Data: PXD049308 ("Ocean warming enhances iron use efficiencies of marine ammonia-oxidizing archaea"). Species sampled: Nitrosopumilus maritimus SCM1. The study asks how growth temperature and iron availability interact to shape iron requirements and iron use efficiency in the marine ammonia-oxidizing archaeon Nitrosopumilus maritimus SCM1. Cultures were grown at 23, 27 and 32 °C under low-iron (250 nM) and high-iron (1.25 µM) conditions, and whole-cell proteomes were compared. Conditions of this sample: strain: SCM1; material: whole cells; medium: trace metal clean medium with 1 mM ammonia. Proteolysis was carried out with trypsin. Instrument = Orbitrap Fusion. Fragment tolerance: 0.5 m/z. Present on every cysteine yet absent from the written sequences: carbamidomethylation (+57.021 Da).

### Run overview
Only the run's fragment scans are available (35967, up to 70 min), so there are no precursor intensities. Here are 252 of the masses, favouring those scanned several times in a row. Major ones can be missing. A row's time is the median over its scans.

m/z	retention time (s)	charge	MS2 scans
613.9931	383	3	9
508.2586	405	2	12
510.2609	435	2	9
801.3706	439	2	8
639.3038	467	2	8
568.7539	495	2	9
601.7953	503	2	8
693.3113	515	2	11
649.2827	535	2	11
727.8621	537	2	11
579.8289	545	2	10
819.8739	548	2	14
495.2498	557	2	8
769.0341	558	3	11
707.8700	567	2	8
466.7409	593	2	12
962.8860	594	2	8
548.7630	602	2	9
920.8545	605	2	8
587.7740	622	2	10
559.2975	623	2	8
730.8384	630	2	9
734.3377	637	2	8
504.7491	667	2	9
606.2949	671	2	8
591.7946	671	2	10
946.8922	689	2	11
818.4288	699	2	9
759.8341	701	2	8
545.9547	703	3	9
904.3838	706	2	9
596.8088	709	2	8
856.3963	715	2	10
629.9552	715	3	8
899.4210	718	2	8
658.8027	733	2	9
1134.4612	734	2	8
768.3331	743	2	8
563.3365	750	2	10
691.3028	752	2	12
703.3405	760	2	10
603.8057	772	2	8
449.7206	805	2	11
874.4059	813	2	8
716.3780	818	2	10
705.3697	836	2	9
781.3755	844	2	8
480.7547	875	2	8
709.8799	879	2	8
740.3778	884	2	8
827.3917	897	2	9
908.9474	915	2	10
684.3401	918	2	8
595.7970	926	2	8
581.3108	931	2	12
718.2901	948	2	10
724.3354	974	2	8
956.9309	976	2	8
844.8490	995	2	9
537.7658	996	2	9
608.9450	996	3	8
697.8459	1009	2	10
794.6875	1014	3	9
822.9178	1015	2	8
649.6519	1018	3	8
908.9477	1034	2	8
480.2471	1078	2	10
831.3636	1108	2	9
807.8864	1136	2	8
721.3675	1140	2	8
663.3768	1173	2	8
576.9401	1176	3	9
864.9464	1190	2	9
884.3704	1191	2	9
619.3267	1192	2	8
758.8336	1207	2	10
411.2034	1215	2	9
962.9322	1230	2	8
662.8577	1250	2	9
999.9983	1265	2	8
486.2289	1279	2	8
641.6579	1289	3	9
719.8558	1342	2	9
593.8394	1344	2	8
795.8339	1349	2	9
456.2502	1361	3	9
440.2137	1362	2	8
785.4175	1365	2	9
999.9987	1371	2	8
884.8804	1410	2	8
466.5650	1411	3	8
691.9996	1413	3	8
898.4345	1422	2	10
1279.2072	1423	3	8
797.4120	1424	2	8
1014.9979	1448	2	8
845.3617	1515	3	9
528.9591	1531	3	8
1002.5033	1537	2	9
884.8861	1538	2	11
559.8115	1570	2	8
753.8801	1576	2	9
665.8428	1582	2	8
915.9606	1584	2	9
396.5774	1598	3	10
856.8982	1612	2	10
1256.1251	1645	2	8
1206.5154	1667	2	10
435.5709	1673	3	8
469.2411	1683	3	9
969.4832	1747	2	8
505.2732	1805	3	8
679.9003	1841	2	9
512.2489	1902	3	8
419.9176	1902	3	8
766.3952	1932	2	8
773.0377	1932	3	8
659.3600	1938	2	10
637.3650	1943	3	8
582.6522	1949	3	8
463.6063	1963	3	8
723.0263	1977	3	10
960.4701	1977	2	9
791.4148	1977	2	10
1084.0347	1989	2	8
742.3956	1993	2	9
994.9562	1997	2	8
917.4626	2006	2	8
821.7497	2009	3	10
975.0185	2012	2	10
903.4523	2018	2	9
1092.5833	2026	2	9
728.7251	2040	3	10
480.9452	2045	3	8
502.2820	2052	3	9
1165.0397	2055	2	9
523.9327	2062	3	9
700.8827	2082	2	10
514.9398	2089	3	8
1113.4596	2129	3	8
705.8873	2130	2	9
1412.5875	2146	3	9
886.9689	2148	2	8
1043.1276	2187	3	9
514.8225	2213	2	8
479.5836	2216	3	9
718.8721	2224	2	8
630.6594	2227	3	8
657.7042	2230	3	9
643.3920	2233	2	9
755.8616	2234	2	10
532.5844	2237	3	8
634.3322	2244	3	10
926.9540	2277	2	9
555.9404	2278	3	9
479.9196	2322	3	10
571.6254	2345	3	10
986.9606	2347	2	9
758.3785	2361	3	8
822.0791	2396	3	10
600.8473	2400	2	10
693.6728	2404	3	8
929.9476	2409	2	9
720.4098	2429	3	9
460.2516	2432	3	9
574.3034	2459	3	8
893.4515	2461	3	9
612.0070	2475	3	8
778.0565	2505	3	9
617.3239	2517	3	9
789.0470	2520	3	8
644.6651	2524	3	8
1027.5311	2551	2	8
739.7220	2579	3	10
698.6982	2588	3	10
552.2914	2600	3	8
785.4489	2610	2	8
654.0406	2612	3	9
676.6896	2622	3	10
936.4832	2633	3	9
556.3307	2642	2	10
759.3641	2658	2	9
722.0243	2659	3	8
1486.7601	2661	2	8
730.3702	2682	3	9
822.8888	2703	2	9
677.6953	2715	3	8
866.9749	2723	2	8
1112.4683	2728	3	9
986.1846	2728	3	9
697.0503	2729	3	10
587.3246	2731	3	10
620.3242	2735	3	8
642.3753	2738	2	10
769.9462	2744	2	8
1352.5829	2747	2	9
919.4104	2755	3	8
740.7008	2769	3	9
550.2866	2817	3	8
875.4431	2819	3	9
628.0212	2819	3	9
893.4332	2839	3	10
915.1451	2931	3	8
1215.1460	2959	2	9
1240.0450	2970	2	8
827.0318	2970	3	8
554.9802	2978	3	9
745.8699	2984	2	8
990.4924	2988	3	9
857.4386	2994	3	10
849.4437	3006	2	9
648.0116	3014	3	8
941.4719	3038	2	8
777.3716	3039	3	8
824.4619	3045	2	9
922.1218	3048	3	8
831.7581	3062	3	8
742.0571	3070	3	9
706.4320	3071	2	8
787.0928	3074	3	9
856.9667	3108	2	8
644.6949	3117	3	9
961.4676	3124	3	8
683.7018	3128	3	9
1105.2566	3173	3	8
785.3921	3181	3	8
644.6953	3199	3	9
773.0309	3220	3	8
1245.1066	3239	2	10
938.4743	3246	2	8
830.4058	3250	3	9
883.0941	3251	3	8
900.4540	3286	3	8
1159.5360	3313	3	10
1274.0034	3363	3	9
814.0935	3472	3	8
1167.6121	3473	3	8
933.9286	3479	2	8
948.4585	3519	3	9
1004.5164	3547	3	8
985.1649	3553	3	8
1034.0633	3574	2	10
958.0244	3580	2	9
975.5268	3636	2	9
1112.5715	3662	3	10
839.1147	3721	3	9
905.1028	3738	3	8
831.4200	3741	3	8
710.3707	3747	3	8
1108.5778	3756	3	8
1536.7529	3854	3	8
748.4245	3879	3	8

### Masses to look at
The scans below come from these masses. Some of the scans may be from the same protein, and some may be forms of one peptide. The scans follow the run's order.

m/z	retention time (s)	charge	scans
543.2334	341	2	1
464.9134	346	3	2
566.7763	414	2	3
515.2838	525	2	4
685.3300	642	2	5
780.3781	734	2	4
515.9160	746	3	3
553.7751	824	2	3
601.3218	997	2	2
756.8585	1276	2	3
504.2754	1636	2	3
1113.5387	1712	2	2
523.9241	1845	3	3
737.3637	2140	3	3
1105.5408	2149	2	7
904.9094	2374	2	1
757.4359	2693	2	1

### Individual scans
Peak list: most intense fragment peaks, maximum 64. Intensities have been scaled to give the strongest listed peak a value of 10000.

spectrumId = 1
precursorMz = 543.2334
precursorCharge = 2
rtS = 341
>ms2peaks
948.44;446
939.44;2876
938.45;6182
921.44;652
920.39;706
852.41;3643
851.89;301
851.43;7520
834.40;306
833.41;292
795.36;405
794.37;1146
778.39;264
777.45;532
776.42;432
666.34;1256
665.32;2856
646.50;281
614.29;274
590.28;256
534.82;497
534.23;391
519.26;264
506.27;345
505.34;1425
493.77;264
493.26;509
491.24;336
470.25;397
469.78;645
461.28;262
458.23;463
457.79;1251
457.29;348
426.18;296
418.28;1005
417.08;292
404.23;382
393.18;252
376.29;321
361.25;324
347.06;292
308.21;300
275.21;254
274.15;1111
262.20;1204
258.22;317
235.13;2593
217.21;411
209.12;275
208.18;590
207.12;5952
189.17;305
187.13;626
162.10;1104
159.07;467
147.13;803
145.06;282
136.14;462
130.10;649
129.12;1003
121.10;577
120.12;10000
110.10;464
Labelled peaks:
- 147.13: y1
- 262.20: y2
- 361.25: y3
- 418.28: y4
- 505.34: y5
- 665.32: y6
- 794.37: y7
- 851.43: y8
- 938.45: y9
- 469.78: y9++
- 235.13: b2
- 939.44: b9
- 129.12: y1-H2O
- 776.42: y7-H2O
- 777.45: y7-NH3
- 833.41: y8-H2O
- 834.40: y8-NH3
- 920.39: y9-H2O
- 217.21: b2-H2O
- 274.15: b3-H2O
- 207.12: a2
- 393.18: a4
- 506.27: y5 iso1
- 666.34: y6 iso1
- 778.39: y7-NH3 iso1
- 795.36: y7 iso1
Putative peptide: FSGECSGVDK 99%
Protein: Uncharacterized protein (Nmar_1694, A9A2R3)

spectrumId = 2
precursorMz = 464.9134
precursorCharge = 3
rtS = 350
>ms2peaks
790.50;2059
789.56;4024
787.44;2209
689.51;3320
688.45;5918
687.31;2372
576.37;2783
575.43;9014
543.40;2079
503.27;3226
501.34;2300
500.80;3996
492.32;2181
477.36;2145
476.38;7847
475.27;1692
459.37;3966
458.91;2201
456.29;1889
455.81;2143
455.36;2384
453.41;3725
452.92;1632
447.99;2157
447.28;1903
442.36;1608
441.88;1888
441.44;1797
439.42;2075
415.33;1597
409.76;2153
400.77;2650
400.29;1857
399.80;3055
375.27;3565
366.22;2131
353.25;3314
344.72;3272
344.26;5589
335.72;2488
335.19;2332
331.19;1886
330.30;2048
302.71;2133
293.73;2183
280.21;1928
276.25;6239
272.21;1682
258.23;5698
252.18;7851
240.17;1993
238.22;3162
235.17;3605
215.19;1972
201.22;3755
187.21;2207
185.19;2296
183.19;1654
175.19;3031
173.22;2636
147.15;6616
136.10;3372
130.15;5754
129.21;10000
Labelled peaks:
- 147.15: y1
- 276.25: y2
- 375.27: y3
- 476.38: y4
- 575.43: y5
- 688.45: y6
- 344.72: y6++
- 789.56: y7
- 252.18: b2
- 366.22: b3
- 503.27: b4
- 302.71: b5++
- 353.25: b6++
- 409.76: b7++
- 129.21: y1-H2O
- 687.31: b6-H2O
- 475.27: a4
- 477.36: y4 iso1
- 576.37: y5 iso1
- 689.51: y6 iso1
- 790.50: y7 iso1
Putative peptide: NHNHTTIVTVEK 99%
Protein: Oxidoreductase FAD/NAD(P)-binding domain protein (Nmar_1389, A9A3M3)

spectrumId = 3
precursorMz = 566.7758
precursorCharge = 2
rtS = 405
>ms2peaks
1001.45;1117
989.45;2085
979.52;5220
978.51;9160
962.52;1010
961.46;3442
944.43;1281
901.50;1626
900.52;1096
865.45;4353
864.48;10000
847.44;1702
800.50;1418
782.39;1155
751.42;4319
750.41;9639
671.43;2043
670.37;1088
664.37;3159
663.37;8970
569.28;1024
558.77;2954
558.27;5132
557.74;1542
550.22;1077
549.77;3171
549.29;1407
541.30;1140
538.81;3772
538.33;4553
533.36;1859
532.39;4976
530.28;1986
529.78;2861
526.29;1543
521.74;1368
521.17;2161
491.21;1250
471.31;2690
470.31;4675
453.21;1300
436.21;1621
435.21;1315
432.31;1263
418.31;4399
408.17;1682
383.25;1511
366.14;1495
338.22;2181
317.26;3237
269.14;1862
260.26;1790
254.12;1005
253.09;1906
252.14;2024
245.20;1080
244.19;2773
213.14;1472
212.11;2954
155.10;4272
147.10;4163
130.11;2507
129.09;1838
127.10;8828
Labelled peaks:
- 147.10: y1
- 260.26: y2
- 317.26: y3
- 418.31: y4
- 532.39: y5
- 663.37: y6
- 750.41: y7
- 864.48: y8
- 978.51: y9
- 538.33: y10++
- 155.10: b2
- 269.14: b3
- 383.25: b4
- 470.31: b5
- 129.09: y1-H2O
- 130.11: y1-NH3
- 847.44: y8-NH3
- 252.14: b3-NH3
- 366.14: b4-NH3
- 453.21: b5-NH3
- 127.10: a2
- 557.74: precursor-H2O++
- 533.36: y5 iso1
- 664.37: y6 iso1
- 751.42: y7 iso1
- 865.45: y8 iso1
- 979.52: y9 iso1
Putative peptide: GPNNSMNTGLK 99%
Protein: Ammonia monooxygenase/methane monooxygenase, subunit C (amoC, A9A4U4)

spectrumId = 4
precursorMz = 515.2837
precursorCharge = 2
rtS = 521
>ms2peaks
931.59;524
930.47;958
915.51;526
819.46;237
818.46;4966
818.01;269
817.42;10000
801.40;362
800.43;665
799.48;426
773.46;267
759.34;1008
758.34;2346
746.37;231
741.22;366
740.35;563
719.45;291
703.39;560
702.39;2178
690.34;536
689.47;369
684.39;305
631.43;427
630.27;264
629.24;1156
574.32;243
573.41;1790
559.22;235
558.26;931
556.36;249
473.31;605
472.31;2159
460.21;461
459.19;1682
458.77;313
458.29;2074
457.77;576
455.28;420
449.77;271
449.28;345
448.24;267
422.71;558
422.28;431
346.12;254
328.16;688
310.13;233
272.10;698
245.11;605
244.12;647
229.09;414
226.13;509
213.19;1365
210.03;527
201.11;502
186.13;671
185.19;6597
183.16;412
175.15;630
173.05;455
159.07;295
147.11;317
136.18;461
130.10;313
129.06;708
Labelled peaks:
- 175.15: y1
- 472.31: y4
- 573.41: y5
- 702.39: y6
- 817.42: y7
- 930.47: y8
- 213.19: b2
- 328.16: b3
- 558.26: b5
- 455.28: y4-NH3
- 556.36: y5-NH3
- 684.39: y6-H2O
- 799.48: y7-H2O
- 800.43: y7-NH3
- 310.13: b3-H2O
- 185.19: a2
- 473.31: y4 iso1
- 559.22: b5 iso1
- 574.32: y5 iso1
- 703.39: y6 iso1
- 801.40: y7-NH3 iso1
- 931.59: y8 iso1
Putative peptide: VIDETPTVR 99%
Protein: Oxidoreductase FAD/NAD(P)-binding domain protein (Nmar_1389, A9A3M3)

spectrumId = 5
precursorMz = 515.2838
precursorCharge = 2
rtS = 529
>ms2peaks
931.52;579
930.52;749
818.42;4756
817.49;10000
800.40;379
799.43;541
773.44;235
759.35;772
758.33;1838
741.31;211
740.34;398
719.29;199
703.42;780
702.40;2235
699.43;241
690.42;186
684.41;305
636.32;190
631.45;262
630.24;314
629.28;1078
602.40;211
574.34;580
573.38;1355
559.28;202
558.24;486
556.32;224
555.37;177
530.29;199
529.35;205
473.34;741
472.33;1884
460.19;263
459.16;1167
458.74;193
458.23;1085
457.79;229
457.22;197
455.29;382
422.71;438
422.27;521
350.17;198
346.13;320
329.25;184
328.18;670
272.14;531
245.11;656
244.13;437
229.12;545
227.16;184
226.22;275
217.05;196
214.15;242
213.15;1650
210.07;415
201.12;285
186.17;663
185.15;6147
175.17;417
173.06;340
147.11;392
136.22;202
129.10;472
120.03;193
Same precursor as scan 4 and at about the same time. Recurring here: that scan's b3, b5, y1, y4, y5, y6, y7 and y8.
Labelled peaks:
- 175.17: y1
- 472.33: y4
- 573.38: y5
- 702.40: y6
- 817.49: y7
- 930.52: y8
- 213.15: b2
- 328.18: b3
- 457.22: b4
- 558.24: b5
- 455.29: y4-NH3
- 555.37: y5-H2O
- 556.32: y5-NH3
- 684.41: y6-H2O
- 799.43: y7-H2O
- 185.15: a2
- 473.34: y4 iso1
- 559.28: b5 iso1
- 574.34: y5 iso1
- 703.42: y6 iso1
- 818.42: y7 iso1
Putative peptide: VIDETPTVR 99%
Protein: Oxidoreductase FAD/NAD(P)-binding domain protein (Nmar_1389, A9A3M3)

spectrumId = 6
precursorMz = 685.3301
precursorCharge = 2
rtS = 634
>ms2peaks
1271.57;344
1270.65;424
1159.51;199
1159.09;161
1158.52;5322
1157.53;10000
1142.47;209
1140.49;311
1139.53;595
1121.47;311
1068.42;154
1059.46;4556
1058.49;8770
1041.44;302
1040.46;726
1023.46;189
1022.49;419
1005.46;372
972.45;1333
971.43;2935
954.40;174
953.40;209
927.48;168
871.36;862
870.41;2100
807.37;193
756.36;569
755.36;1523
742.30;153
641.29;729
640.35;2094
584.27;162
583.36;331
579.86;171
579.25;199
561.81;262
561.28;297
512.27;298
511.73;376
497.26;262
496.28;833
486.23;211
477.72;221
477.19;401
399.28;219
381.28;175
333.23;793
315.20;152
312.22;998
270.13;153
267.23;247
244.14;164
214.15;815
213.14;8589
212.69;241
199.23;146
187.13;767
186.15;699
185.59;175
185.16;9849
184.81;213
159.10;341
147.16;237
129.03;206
Labelled peaks:
- 147.16: y1
- 333.23: y3
- 496.28: y4
- 583.36: y5
- 640.35: y6
- 755.36: y7
- 870.41: y8
- 971.43: y9
- 486.23: y9++
- 1058.49: y10
- 1157.53: y11
- 1270.65: y12
- 213.14: b2
- 312.22: b3
- 399.28: b4
- 953.40: y9-H2O
- 477.19: y9-H2O++
- 1040.46: y10-H2O
- 1139.53: y11-H2O
- 381.28: b4-H2O
- 185.16: a2
- 497.26: y4 iso1
- 584.27: y5 iso1
- 641.29: y6 iso1
- 756.36: y7 iso1
- 871.36: y8 iso1
- 972.45: y9 iso1
- 1059.46: y10 iso1
- 1158.52: y11 iso1
- 1271.57: y12 iso1
Putative peptide: VIVSTDDGSYGEK 99%
Protein: Oxidoreductase FAD/NAD(P)-binding domain protein (Nmar_1389, A9A3M3)

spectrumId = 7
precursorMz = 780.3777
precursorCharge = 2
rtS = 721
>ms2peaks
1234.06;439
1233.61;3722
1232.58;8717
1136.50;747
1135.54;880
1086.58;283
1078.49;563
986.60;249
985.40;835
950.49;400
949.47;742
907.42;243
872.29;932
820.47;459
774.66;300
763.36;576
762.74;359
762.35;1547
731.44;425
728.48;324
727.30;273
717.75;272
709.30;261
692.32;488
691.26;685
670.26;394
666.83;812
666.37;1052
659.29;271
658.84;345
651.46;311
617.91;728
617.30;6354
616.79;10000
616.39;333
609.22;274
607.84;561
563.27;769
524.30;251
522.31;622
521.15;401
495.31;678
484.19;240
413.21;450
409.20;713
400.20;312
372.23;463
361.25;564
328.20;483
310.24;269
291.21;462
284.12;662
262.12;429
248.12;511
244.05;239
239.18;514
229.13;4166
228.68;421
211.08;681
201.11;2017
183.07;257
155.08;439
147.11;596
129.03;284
Labelled peaks:
- 147.11: y1
- 248.12: y2
- 361.25: y3
- 563.27: y5
- 691.26: y6
- 820.47: y7
- 949.47: y8
- 1078.49: y9
- 1135.54: y10
- 1232.58: y11
- 616.79: y11++
- 666.37: y12++
- 229.13: b2
- 328.20: b3
- 129.03: y1-H2O
- 211.08: b2-H2O
- 310.24: b3-H2O
- 201.11: a2
- 950.49: y8 iso1
- 1136.50: y10 iso1
- 1233.61: y11 iso1
Putative peptide: EVVPGEEEQSDITK 99%
Protein: Uncharacterized protein (Nmar_1694, A9A2R3)

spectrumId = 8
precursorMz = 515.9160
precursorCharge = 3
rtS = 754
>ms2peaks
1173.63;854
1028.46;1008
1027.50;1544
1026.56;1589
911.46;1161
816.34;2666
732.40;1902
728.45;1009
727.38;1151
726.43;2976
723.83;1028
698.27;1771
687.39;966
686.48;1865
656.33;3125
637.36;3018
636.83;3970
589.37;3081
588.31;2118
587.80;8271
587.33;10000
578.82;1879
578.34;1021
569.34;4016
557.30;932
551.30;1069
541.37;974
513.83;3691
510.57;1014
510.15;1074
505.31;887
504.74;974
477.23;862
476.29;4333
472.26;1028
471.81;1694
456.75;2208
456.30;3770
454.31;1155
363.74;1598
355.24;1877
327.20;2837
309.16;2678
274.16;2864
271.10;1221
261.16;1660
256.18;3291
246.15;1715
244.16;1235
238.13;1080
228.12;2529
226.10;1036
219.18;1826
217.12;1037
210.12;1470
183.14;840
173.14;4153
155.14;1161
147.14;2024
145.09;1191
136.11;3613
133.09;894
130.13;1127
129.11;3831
Labelled peaks:
- 147.14: y1
- 261.16: y2
- 476.29: y4
- 589.37: y5
- 726.43: y6
- 363.74: y6++
- 911.46: y8
- 456.30: y8++
- 1026.56: y9
- 513.83: y9++
- 1173.63: y10
- 587.33: y10++
- 636.83: y11++
- 173.14: b2
- 274.16: b3
- 129.11: y1-H2O
- 244.16: y2-NH3
- 578.34: y10-H2O++
- 155.14: b2-H2O
- 256.18: b3-H2O
- 355.24: b4-H2O
- 145.09: a2
- 246.15: a3
- 510.15: precursor-H2O+++
- 477.23: y4 iso1
- 727.38: y6 iso1
Putative peptide: DGTVFDGQHLSQNK 99%
Protein: Oxidoreductase FAD/NAD(P)-binding domain protein (Nmar_1389, A9A3M3)

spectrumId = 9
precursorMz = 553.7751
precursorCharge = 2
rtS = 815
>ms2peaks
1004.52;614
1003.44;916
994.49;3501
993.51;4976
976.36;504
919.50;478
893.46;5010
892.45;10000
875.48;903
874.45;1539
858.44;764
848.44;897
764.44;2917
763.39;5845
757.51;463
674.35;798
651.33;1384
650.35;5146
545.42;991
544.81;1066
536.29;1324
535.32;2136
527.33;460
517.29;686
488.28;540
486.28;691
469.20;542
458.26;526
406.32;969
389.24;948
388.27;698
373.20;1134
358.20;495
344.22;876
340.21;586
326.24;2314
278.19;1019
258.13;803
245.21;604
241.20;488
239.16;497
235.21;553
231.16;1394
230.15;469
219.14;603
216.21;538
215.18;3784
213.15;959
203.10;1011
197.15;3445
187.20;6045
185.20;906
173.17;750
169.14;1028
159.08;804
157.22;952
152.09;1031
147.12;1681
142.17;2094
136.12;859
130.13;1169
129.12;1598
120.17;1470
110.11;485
Labelled peaks:
- 147.12: y1
- 278.19: y2
- 406.32: y3
- 535.32: y4
- 650.35: y5
- 763.39: y6
- 892.45: y7
- 993.51: y8
- 215.18: b2
- 344.22: b3
- 129.12: y1-H2O
- 388.27: y3-H2O
- 389.24: y3-NH3
- 517.29: y4-H2O
- 874.45: y7-H2O
- 488.28: y8-H2O++
- 197.15: b2-H2O
- 326.24: b3-H2O
- 187.20: a2
- 544.81: precursor-H2O++
- 651.33: y5 iso1
- 764.44: y6 iso1
- 875.48: y7-H2O iso1
- 893.46: y7 iso1
- 994.49: y8 iso1
Putative peptide: LTELDEQMK 99%
Protein: CdvA-like coiled-coil domain-containing protein (Nmar_0700, A9A4A7)

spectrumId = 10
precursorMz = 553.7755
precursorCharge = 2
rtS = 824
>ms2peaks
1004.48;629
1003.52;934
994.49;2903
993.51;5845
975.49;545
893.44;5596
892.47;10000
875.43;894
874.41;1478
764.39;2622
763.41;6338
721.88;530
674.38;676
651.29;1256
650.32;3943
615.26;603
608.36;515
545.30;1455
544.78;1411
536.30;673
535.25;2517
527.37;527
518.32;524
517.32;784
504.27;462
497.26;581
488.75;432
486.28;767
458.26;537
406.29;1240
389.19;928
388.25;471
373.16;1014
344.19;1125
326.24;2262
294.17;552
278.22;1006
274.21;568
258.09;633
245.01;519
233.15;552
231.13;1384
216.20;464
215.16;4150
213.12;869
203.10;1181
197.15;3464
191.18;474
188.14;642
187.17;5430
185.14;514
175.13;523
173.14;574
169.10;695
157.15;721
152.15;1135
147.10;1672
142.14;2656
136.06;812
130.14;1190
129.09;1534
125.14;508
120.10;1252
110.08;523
The same precursor as scan 9 and at about the same time. Shared peaks include that scan's y1, y2, y3, y4, y5, y6, y7 and y8.
Labelled peaks:
- 147.10: y1
- 278.22: y2
- 406.29: y3
- 535.25: y4
- 650.32: y5
- 763.41: y6
- 892.47: y7
- 993.51: y8
- 497.26: y8++
- 215.16: b2
- 344.19: b3
- 129.09: y1-H2O
- 388.25: y3-H2O
- 389.19: y3-NH3
- 517.32: y4-H2O
- 874.41: y7-H2O
- 975.49: y8-H2O
- 197.15: b2-H2O
- 326.24: b3-H2O
- 187.17: a2
- 544.78: precursor-H2O++
- 536.30: y4 iso1
- 651.29: y5 iso1
- 764.39: y6 iso1
- 893.44: y7 iso1
- 994.49: y8 iso1
Putative peptide: LTELDEQMK 99%
Protein: CdvA-like coiled-coil domain-containing protein (Nmar_0700, A9A4A7)

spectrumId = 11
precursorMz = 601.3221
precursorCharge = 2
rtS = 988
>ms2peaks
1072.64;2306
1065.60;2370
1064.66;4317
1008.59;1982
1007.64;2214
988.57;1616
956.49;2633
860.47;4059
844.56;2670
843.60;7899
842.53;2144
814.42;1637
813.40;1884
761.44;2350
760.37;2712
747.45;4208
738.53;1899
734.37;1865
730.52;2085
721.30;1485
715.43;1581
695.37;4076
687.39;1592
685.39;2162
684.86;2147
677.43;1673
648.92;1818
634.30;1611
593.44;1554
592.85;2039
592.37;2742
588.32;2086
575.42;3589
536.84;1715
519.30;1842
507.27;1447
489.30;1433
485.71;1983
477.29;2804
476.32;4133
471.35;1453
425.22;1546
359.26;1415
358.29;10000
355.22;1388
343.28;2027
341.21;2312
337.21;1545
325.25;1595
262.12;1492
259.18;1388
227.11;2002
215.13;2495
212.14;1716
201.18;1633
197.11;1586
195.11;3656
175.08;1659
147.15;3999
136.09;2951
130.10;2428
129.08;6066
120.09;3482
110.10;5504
Labelled peaks:
- 147.15: y1
- 507.27: y4
- 677.43: y6
- 1007.64: y10
- 1064.66: y11
- 195.11: b2
- 337.21: b4
- 695.37: b8
- 842.53: b9
- 956.49: b10
- 129.08: y1-H2O
- 489.30: y4-H2O
- 592.37: precursor-H2O++
- 120.09: F immonium
- 1065.60: y11 iso1
Putative peptide: HGAASTGLFNVK 99%
Protein: Oxidoreductase FAD/NAD(P)-binding domain protein (Nmar_1389, A9A3M3)

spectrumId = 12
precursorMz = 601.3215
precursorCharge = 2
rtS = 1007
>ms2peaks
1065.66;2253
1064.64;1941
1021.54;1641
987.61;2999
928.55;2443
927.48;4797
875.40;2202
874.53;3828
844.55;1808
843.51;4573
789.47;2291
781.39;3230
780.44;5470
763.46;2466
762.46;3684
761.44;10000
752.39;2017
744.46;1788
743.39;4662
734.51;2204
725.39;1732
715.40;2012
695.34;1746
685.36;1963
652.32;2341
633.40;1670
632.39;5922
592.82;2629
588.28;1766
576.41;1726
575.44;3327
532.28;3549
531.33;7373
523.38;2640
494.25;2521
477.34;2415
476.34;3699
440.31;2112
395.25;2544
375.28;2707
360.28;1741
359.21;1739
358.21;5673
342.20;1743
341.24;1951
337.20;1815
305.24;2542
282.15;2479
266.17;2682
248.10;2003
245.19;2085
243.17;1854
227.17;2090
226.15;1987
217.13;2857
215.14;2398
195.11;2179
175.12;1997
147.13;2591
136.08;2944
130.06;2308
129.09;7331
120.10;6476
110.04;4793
Same precursor as scan 11 and at about the same time. Shared peaks include that scan's b2, b4, b8, y1 and y11.
Labelled peaks:
- 147.13: y1
- 360.28: y3
- 1064.64: y11
- 195.11: b2
- 266.17: b3
- 337.20: b4
- 695.34: b8
- 129.09: y1-H2O
- 248.10: b3-H2O
- 120.10: F immonium
Putative peptide: HGAASTGLFNVK 99%
Protein: Oxidoreductase FAD/NAD(P)-binding domain protein (Nmar_1389, A9A3M3)

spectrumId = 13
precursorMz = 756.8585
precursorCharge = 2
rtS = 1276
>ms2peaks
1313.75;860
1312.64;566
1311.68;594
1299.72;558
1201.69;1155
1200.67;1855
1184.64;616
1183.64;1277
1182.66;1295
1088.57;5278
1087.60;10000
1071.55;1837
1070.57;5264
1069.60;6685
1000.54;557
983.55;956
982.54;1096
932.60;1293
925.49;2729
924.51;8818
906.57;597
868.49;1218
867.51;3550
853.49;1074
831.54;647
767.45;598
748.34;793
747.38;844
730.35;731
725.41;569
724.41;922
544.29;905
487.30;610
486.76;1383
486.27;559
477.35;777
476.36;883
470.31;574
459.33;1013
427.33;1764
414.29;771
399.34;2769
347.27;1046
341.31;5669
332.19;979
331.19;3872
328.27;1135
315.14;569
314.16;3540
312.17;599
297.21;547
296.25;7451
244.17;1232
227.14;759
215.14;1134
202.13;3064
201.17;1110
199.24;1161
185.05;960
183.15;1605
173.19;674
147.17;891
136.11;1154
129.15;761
Labelled peaks:
- 147.17: y1
- 347.27: y3
- 476.36: y4
- 724.41: y6
- 853.49: y7
- 982.54: y8
- 1069.60: y9
- 1182.66: y10
- 1311.68: y11
- 202.13: b2
- 331.19: b3
- 129.15: y1-H2O
- 459.33: y4-NH3
- 185.05: b2-NH3
- 314.16: b3-NH3
- 427.33: b4-NH3 or y7++
- 725.41: y6 iso1
- 1070.57: y9 iso1
- 1312.64: y11 iso1
Putative peptide: SNEISEETFETVK 99%
Protein: CdvA-like coiled-coil domain-containing protein (Nmar_0700, A9A4A7)

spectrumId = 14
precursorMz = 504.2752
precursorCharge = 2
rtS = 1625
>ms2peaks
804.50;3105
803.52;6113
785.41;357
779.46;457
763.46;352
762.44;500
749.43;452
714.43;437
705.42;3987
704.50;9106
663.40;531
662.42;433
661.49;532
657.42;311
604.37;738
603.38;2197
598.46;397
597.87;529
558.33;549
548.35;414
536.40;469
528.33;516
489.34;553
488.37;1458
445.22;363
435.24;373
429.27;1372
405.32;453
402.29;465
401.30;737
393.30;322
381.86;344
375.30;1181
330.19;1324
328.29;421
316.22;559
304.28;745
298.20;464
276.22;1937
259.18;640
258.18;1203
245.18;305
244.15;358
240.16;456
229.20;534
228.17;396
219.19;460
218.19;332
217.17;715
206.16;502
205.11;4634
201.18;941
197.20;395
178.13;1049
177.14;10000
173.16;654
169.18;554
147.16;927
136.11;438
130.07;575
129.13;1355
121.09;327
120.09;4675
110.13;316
Labelled peaks:
- 147.16: y1
- 375.30: y3
- 488.37: y4
- 603.38: y5
- 704.50: y6
- 803.52: y7
- 205.11: b2
- 304.28: b3
- 405.32: b4
- 129.13: y1-H2O
- 258.18: y2-H2O
- 785.41: y7-H2O
- 714.43: b7-H2O
- 177.14: a2
- 276.22: y2 or a3
- 120.09: F immonium
- 489.34: y4 iso1
- 604.37: y5 iso1
- 705.42: y6 iso1
- 804.50: y7 iso1
Putative peptide: GFVTDLVEK 99%
Protein: Oxidoreductase FAD/NAD(P)-binding domain protein (Nmar_1389, A9A3M3)

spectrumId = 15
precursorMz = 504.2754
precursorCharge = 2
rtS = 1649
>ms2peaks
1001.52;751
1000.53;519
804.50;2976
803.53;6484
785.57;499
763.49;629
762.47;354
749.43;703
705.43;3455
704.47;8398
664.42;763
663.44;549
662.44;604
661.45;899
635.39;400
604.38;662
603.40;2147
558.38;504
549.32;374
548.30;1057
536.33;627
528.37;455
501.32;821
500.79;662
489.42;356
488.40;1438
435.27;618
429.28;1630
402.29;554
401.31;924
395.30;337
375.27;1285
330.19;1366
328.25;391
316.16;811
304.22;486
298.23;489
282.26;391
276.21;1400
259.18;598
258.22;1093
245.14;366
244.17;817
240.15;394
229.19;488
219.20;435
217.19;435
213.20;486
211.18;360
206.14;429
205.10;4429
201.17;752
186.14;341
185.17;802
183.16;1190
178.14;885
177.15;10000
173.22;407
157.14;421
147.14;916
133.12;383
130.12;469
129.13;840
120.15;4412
The same precursor as scan 14 and at about the same time. Recurring here: that scan's b2, b3, y1, y3, y4, y5, y6 and y7.
Labelled peaks:
- 147.14: y1
- 375.27: y3
- 488.40: y4
- 603.40: y5
- 704.47: y6
- 803.53: y7
- 205.10: b2
- 304.22: b3
- 129.13: y1-H2O
- 258.22: y2-H2O
- 785.57: y7-H2O
- 177.15: a2
- 276.21: y2 or a3
- 120.15: F immonium
- 489.42: y4 iso1
- 604.38: y5 iso1
- 705.43: y6 iso1
- 804.50: y7 iso1
Putative peptide: GFVTDLVEK 99%
Protein: Oxidoreductase FAD/NAD(P)-binding domain protein (Nmar_1389, A9A3M3)

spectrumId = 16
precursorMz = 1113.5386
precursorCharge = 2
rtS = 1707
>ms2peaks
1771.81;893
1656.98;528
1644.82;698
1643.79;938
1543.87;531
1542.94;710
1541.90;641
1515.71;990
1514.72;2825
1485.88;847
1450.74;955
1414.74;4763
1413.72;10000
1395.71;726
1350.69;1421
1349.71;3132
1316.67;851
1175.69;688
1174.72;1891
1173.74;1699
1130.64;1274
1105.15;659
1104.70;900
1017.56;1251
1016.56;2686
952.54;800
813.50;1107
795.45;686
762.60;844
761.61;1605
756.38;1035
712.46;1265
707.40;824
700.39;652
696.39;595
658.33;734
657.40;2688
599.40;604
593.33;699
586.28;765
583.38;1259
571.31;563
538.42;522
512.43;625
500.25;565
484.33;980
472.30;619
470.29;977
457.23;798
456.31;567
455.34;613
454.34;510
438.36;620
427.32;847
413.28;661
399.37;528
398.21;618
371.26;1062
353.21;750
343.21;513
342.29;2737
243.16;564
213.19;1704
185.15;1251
Labelled peaks:
- 457.23: y3
- 586.28: y4
- 657.40: y5
- 756.38: y6
- 1016.56: y8
- 1130.64: y9
- 1316.67: y11
- 1413.72: y12
- 707.40: y12++
- 1514.72: y13
- 1643.79: y14
- 1771.81: y16
- 213.19: b2
- 342.29: b3
- 455.34: b4
- 512.43: b5
- 583.38: b6
- 712.46: b7
- 813.50: b8
- 1395.71: y12-H2O
- 438.36: b4-NH3
- 795.45: b8-H2O
- 185.15: a2
- 427.32: a4
- 484.33: a5
- 1541.90: a15
- 1104.70: precursor-H2O++
- 658.33: y5 iso1
- 1017.56: y8 iso1
- 1414.74: y12 iso1
- 1515.71: y13 iso1
- 1644.82: y14 iso1
Putative peptide: LVELGAETPGENPYVAEM[Oxidation]YK 99%
Protein: Ammonia monooxygenase/methane monooxygenase, subunit C (amoC, A9A4U4)

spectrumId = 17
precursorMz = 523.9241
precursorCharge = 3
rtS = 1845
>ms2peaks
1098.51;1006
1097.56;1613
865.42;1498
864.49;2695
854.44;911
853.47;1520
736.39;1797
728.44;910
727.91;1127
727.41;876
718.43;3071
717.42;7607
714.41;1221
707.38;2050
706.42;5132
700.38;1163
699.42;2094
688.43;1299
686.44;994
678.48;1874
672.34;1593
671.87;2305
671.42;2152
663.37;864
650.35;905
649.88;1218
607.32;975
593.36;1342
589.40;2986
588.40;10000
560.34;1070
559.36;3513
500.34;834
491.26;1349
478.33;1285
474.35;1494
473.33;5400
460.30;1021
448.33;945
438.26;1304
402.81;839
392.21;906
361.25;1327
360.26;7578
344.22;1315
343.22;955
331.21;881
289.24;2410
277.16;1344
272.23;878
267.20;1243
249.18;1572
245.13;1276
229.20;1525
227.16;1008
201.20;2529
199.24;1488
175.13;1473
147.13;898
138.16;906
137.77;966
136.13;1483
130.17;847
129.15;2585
Labelled peaks:
- 175.13: y1
- 289.24: y2
- 360.26: y3
- 473.33: y4
- 588.40: y5
- 717.42: y6
- 864.49: y7
- 331.21: b3
- 460.30: b4
- 559.36: b5
- 706.42: b6
- 853.47: b7
- 1097.56: b9
- 272.23: y2-NH3
- 343.22: y3-NH3
- 688.43: b6-H2O
- 361.25: y3 iso1
- 474.35: y4 iso1
- 560.34: b5 iso1
- 589.40: y5 iso1
- 707.38: b6 iso1
- 718.43: y6 iso1
- 854.44: b7 iso1
- 865.42: y7 iso1
- 1098.51: b9 iso1
Putative peptide: SKDEVFFEDLANR 99%
Protein: Oxidoreductase FAD/NAD(P)-binding domain protein (Nmar_1389, A9A3M3)

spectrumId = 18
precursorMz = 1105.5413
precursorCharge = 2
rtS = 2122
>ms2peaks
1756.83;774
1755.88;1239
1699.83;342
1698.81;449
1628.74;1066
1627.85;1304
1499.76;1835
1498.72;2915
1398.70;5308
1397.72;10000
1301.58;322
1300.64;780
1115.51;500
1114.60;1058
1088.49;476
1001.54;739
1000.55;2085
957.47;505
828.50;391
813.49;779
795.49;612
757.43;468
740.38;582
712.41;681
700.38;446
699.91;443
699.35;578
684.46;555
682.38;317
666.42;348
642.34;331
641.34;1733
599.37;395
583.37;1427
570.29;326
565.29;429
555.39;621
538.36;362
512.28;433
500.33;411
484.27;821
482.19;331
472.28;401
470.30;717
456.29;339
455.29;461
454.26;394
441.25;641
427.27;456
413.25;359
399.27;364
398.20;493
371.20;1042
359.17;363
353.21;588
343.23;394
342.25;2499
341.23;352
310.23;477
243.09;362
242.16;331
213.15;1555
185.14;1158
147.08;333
Relative to scan 16, this peptide measures about 15.99 Da lighter. Shared peaks include scan 16's b2, b3, b4, b5, b6, b7 and b8. Moved by the same mass: that scan's y3 to 441.25, y4 to 570.29, y5 to 641.34, y6 to 740.38, y8 to 1000.55.
Labelled peaks:
- 147.08: y1
- 310.23: y2
- 441.25: y3
- 570.29: y4
- 641.34: y5
- 740.38: y6
- 1000.55: y8
- 1114.60: y9
- 1300.64: y11
- 1397.72: y12
- 699.35: y12++
- 1498.72: y13
- 1627.85: y14
- 1698.81: y15
- 1755.88: y16
- 213.15: b2
- 342.25: b3
- 455.29: b4
- 512.28: b5
- 583.37: b6
- 712.41: b7
- 813.49: b8
- 565.29: b6-H2O
- 795.49: b8-H2O
- 185.14: a2
- 427.27: a4
- 484.27: a5
- 555.39: a6
- 684.46: a7
- 642.34: y5 iso1
- 1001.54: y8 iso1
- 1115.51: y9 iso1
- 1301.58: y11 iso1
- 1398.70: y12 iso1
- 1499.76: y13 iso1
- 1628.74: y14 iso1
- 1699.83: y15 iso1
- 1756.83: y16 iso1
Putative peptide: LVELGAETPGENPYVAEMYK 99%
Protein: Ammonia monooxygenase/methane monooxygenase, subunit C (amoC, A9A4U4)

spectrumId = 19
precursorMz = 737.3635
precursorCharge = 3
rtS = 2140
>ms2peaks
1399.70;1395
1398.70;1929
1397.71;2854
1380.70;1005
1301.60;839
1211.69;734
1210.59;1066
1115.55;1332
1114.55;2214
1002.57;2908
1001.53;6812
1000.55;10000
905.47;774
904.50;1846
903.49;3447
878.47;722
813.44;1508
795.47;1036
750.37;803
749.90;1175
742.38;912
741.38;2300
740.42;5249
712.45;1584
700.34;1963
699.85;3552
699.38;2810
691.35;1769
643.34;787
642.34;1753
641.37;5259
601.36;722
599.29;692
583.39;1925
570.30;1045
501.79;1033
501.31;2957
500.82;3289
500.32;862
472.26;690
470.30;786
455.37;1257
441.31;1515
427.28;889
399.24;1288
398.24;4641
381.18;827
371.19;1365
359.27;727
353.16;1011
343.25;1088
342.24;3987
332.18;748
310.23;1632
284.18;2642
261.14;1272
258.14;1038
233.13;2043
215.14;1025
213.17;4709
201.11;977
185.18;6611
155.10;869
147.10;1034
The same neutral mass as scan 18, at another charge and at about the same time. The peaks in common include scan 18's y3, y4, y5, y6, y8, y9, y12 and y12++.
Labelled peaks:
- 147.10: y1
- 310.23: y2
- 441.31: y3
- 570.30: y4
- 641.37: y5
- 740.42: y6
- 903.49: y7
- 1000.55: y8
- 500.82: y8++
- 1114.55: y9
- 1397.71: y12
- 699.38: y12++
- 749.90: y13++
- 878.47: y16++
- 213.17: b2
- 342.24: b3
- 455.37: b4
- 583.39: b6
- 712.45: b7
- 813.44: b8
- 1210.59: b12
- 1380.70: y12-NH3
- 795.47: b8-H2O
- 185.18: a2
- 642.34: y5 iso1
- 741.38: y6 iso1
- 904.50: y7 iso1
- 1001.53: y8 iso1
- 1115.55: y9 iso1
- 1211.69: b12 iso1
- 1398.70: y12 iso1
Putative peptide: LVELGAETPGENPYVAEMYK 99%
Protein: Ammonia monooxygenase/methane monooxygenase, subunit C (amoC, A9A4U4)

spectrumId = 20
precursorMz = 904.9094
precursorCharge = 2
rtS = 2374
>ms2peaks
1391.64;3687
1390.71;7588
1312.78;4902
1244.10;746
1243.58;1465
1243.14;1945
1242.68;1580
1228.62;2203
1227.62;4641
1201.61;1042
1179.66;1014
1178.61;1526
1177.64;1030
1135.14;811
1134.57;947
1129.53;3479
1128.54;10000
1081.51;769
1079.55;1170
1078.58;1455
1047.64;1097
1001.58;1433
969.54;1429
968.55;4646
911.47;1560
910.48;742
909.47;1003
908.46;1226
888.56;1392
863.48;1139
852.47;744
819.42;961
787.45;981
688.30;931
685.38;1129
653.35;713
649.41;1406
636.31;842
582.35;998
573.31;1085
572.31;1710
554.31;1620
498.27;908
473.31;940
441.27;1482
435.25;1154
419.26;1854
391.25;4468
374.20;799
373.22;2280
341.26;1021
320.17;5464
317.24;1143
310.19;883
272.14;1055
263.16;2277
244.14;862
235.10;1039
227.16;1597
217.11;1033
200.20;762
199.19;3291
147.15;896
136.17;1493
Labelled peaks:
- 147.15: y1
- 310.19: y2
- 441.27: y3
- 572.31: y4
- 685.38: y5
- 911.47: y7
- 968.55: y8
- 1128.54: y9
- 1227.62: y10
- 1390.71: y11
- 263.16: b2
- 320.17: b3
- 419.26: b4
- 582.35: b5
- 235.10: a2
- 391.25: a4
- 653.35: a6
- 554.31: a5 or y4-H2O
- 136.17: Y immonium
- 969.54: y8 iso1
- 1129.53: y9 iso1
- 1228.62: y10 iso1
- 1391.64: y11 iso1
Putative peptide: FDGVYVCGPEIMMYK 99%
Protein: Oxidoreductase FAD/NAD(P)-binding domain protein (Nmar_1389, A9A3M3)

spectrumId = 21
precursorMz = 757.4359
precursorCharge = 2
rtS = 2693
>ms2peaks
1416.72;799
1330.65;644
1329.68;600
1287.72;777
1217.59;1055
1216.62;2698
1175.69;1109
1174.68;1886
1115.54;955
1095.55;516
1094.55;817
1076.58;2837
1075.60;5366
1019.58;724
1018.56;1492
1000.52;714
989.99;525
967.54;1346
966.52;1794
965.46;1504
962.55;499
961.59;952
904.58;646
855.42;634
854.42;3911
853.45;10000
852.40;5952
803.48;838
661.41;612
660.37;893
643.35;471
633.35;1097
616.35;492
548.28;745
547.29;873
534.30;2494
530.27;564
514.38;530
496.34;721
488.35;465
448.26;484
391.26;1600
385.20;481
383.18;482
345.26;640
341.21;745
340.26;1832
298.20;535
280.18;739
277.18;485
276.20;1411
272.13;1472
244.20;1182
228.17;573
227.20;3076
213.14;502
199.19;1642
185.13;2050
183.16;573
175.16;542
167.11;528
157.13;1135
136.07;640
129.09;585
Labelled peaks:
- 175.16: y1
- 534.30: y4
- 633.35: y5
- 803.48: y7
- 904.58: y8
- 961.59: y9
- 1018.56: y10
- 1075.60: y11
- 1174.68: y12
- 1287.72: y13
- 227.20: b2
- 340.26: b3
- 496.34: b5
- 157.13: y1-H2O
- 616.35: y5-NH3
- 1000.52: y10-H2O
- 199.19: a2
- 1019.58: y10 iso1
- 1076.58: y11 iso1
- 1175.69: y12 iso1
Putative peptide: LLLVGGGTGLVPMMR 99%
Protein: Oxidoreductase FAD/NAD(P)-binding domain protein (Nmar_1389, A9A3M3)

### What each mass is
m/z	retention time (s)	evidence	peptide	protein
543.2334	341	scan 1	FSGECSGVDK	Uncharacterized protein (A9A2R3)
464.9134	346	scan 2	NHNHTTIVTVEK	Oxidoreductase FAD/NAD(P)-binding domain protein (A9A3M3)
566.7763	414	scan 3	GPNNSMNTGLK	amoC
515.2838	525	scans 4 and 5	VIDETPTVR	Oxidoreductase FAD/NAD(P)-binding domain protein (A9A3M3)
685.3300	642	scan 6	VIVSTDDGSYGEK	Oxidoreductase FAD/NAD(P)-binding domain protein (A9A3M3)
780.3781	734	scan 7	EVVPGEEEQSDITK	Uncharacterized protein (A9A2R3)
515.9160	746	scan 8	DGTVFDGQHLSQNK	Oxidoreductase FAD/NAD(P)-binding domain protein (A9A3M3)
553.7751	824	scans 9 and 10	LTELDEQMK	CdvA-like coiled-coil domain-containing protein (A9A4A7)
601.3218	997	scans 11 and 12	HGAASTGLFNVK	Oxidoreductase FAD/NAD(P)-binding domain protein (A9A3M3)
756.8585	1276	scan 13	SNEISEETFETVK	CdvA-like coiled-coil domain-containing protein (A9A4A7)
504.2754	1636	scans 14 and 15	GFVTDLVEK	Oxidoreductase FAD/NAD(P)-binding domain protein (A9A3M3)
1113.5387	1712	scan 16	LVELGAETPGENPYVAEM[Oxidation]YK	amoC
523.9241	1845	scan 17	SKDEVFFEDLANR	Oxidoreductase FAD/NAD(P)-binding domain protein (A9A3M3)
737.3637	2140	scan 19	LVELGAETPGENPYVAEMYK	amoC
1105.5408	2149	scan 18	LVELGAETPGENPYVAEMYK	amoC
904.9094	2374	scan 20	FDGVYVCGPEIMMYK	Oxidoreductase FAD/NAD(P)-binding domain protein (A9A3M3)
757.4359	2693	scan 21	LLLVGGGTGLVPMMR	Oxidoreductase FAD/NAD(P)-binding domain protein (A9A3M3)

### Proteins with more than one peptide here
- Scans 1 and 7: 2 peptides of Uncharacterized protein (Nmar_1694, A9A2R3). These scans cover residues 71-84 and 223-232 of its 258 residues.
- Scans 2, 4, 5, 6, 8, 11, 12, 14, 15, 17, 20 and 21: 9 peptides of Oxidoreductase FAD/NAD(P)-binding domain protein (Nmar_1389, A9A3M3). These scans cover residues 4-24, 72-83, 105-119, 138-150, 159-180, 187-201 and 241-254 of its 270 residues.
- Scans 3, 16, 18 and 19: 2 peptides of Ammonia monooxygenase/methane monooxygenase, subunit C (amoC, A9A4U4). These scans cover residues 90-100 and 158-177 of its 190 residues.
- Scans 9, 10 and 13: 2 peptides of CdvA-like coiled-coil domain-containing protein (Nmar_0700, A9A4A7). These scans cover residues 132-140 and 155-167 of its 292 residues.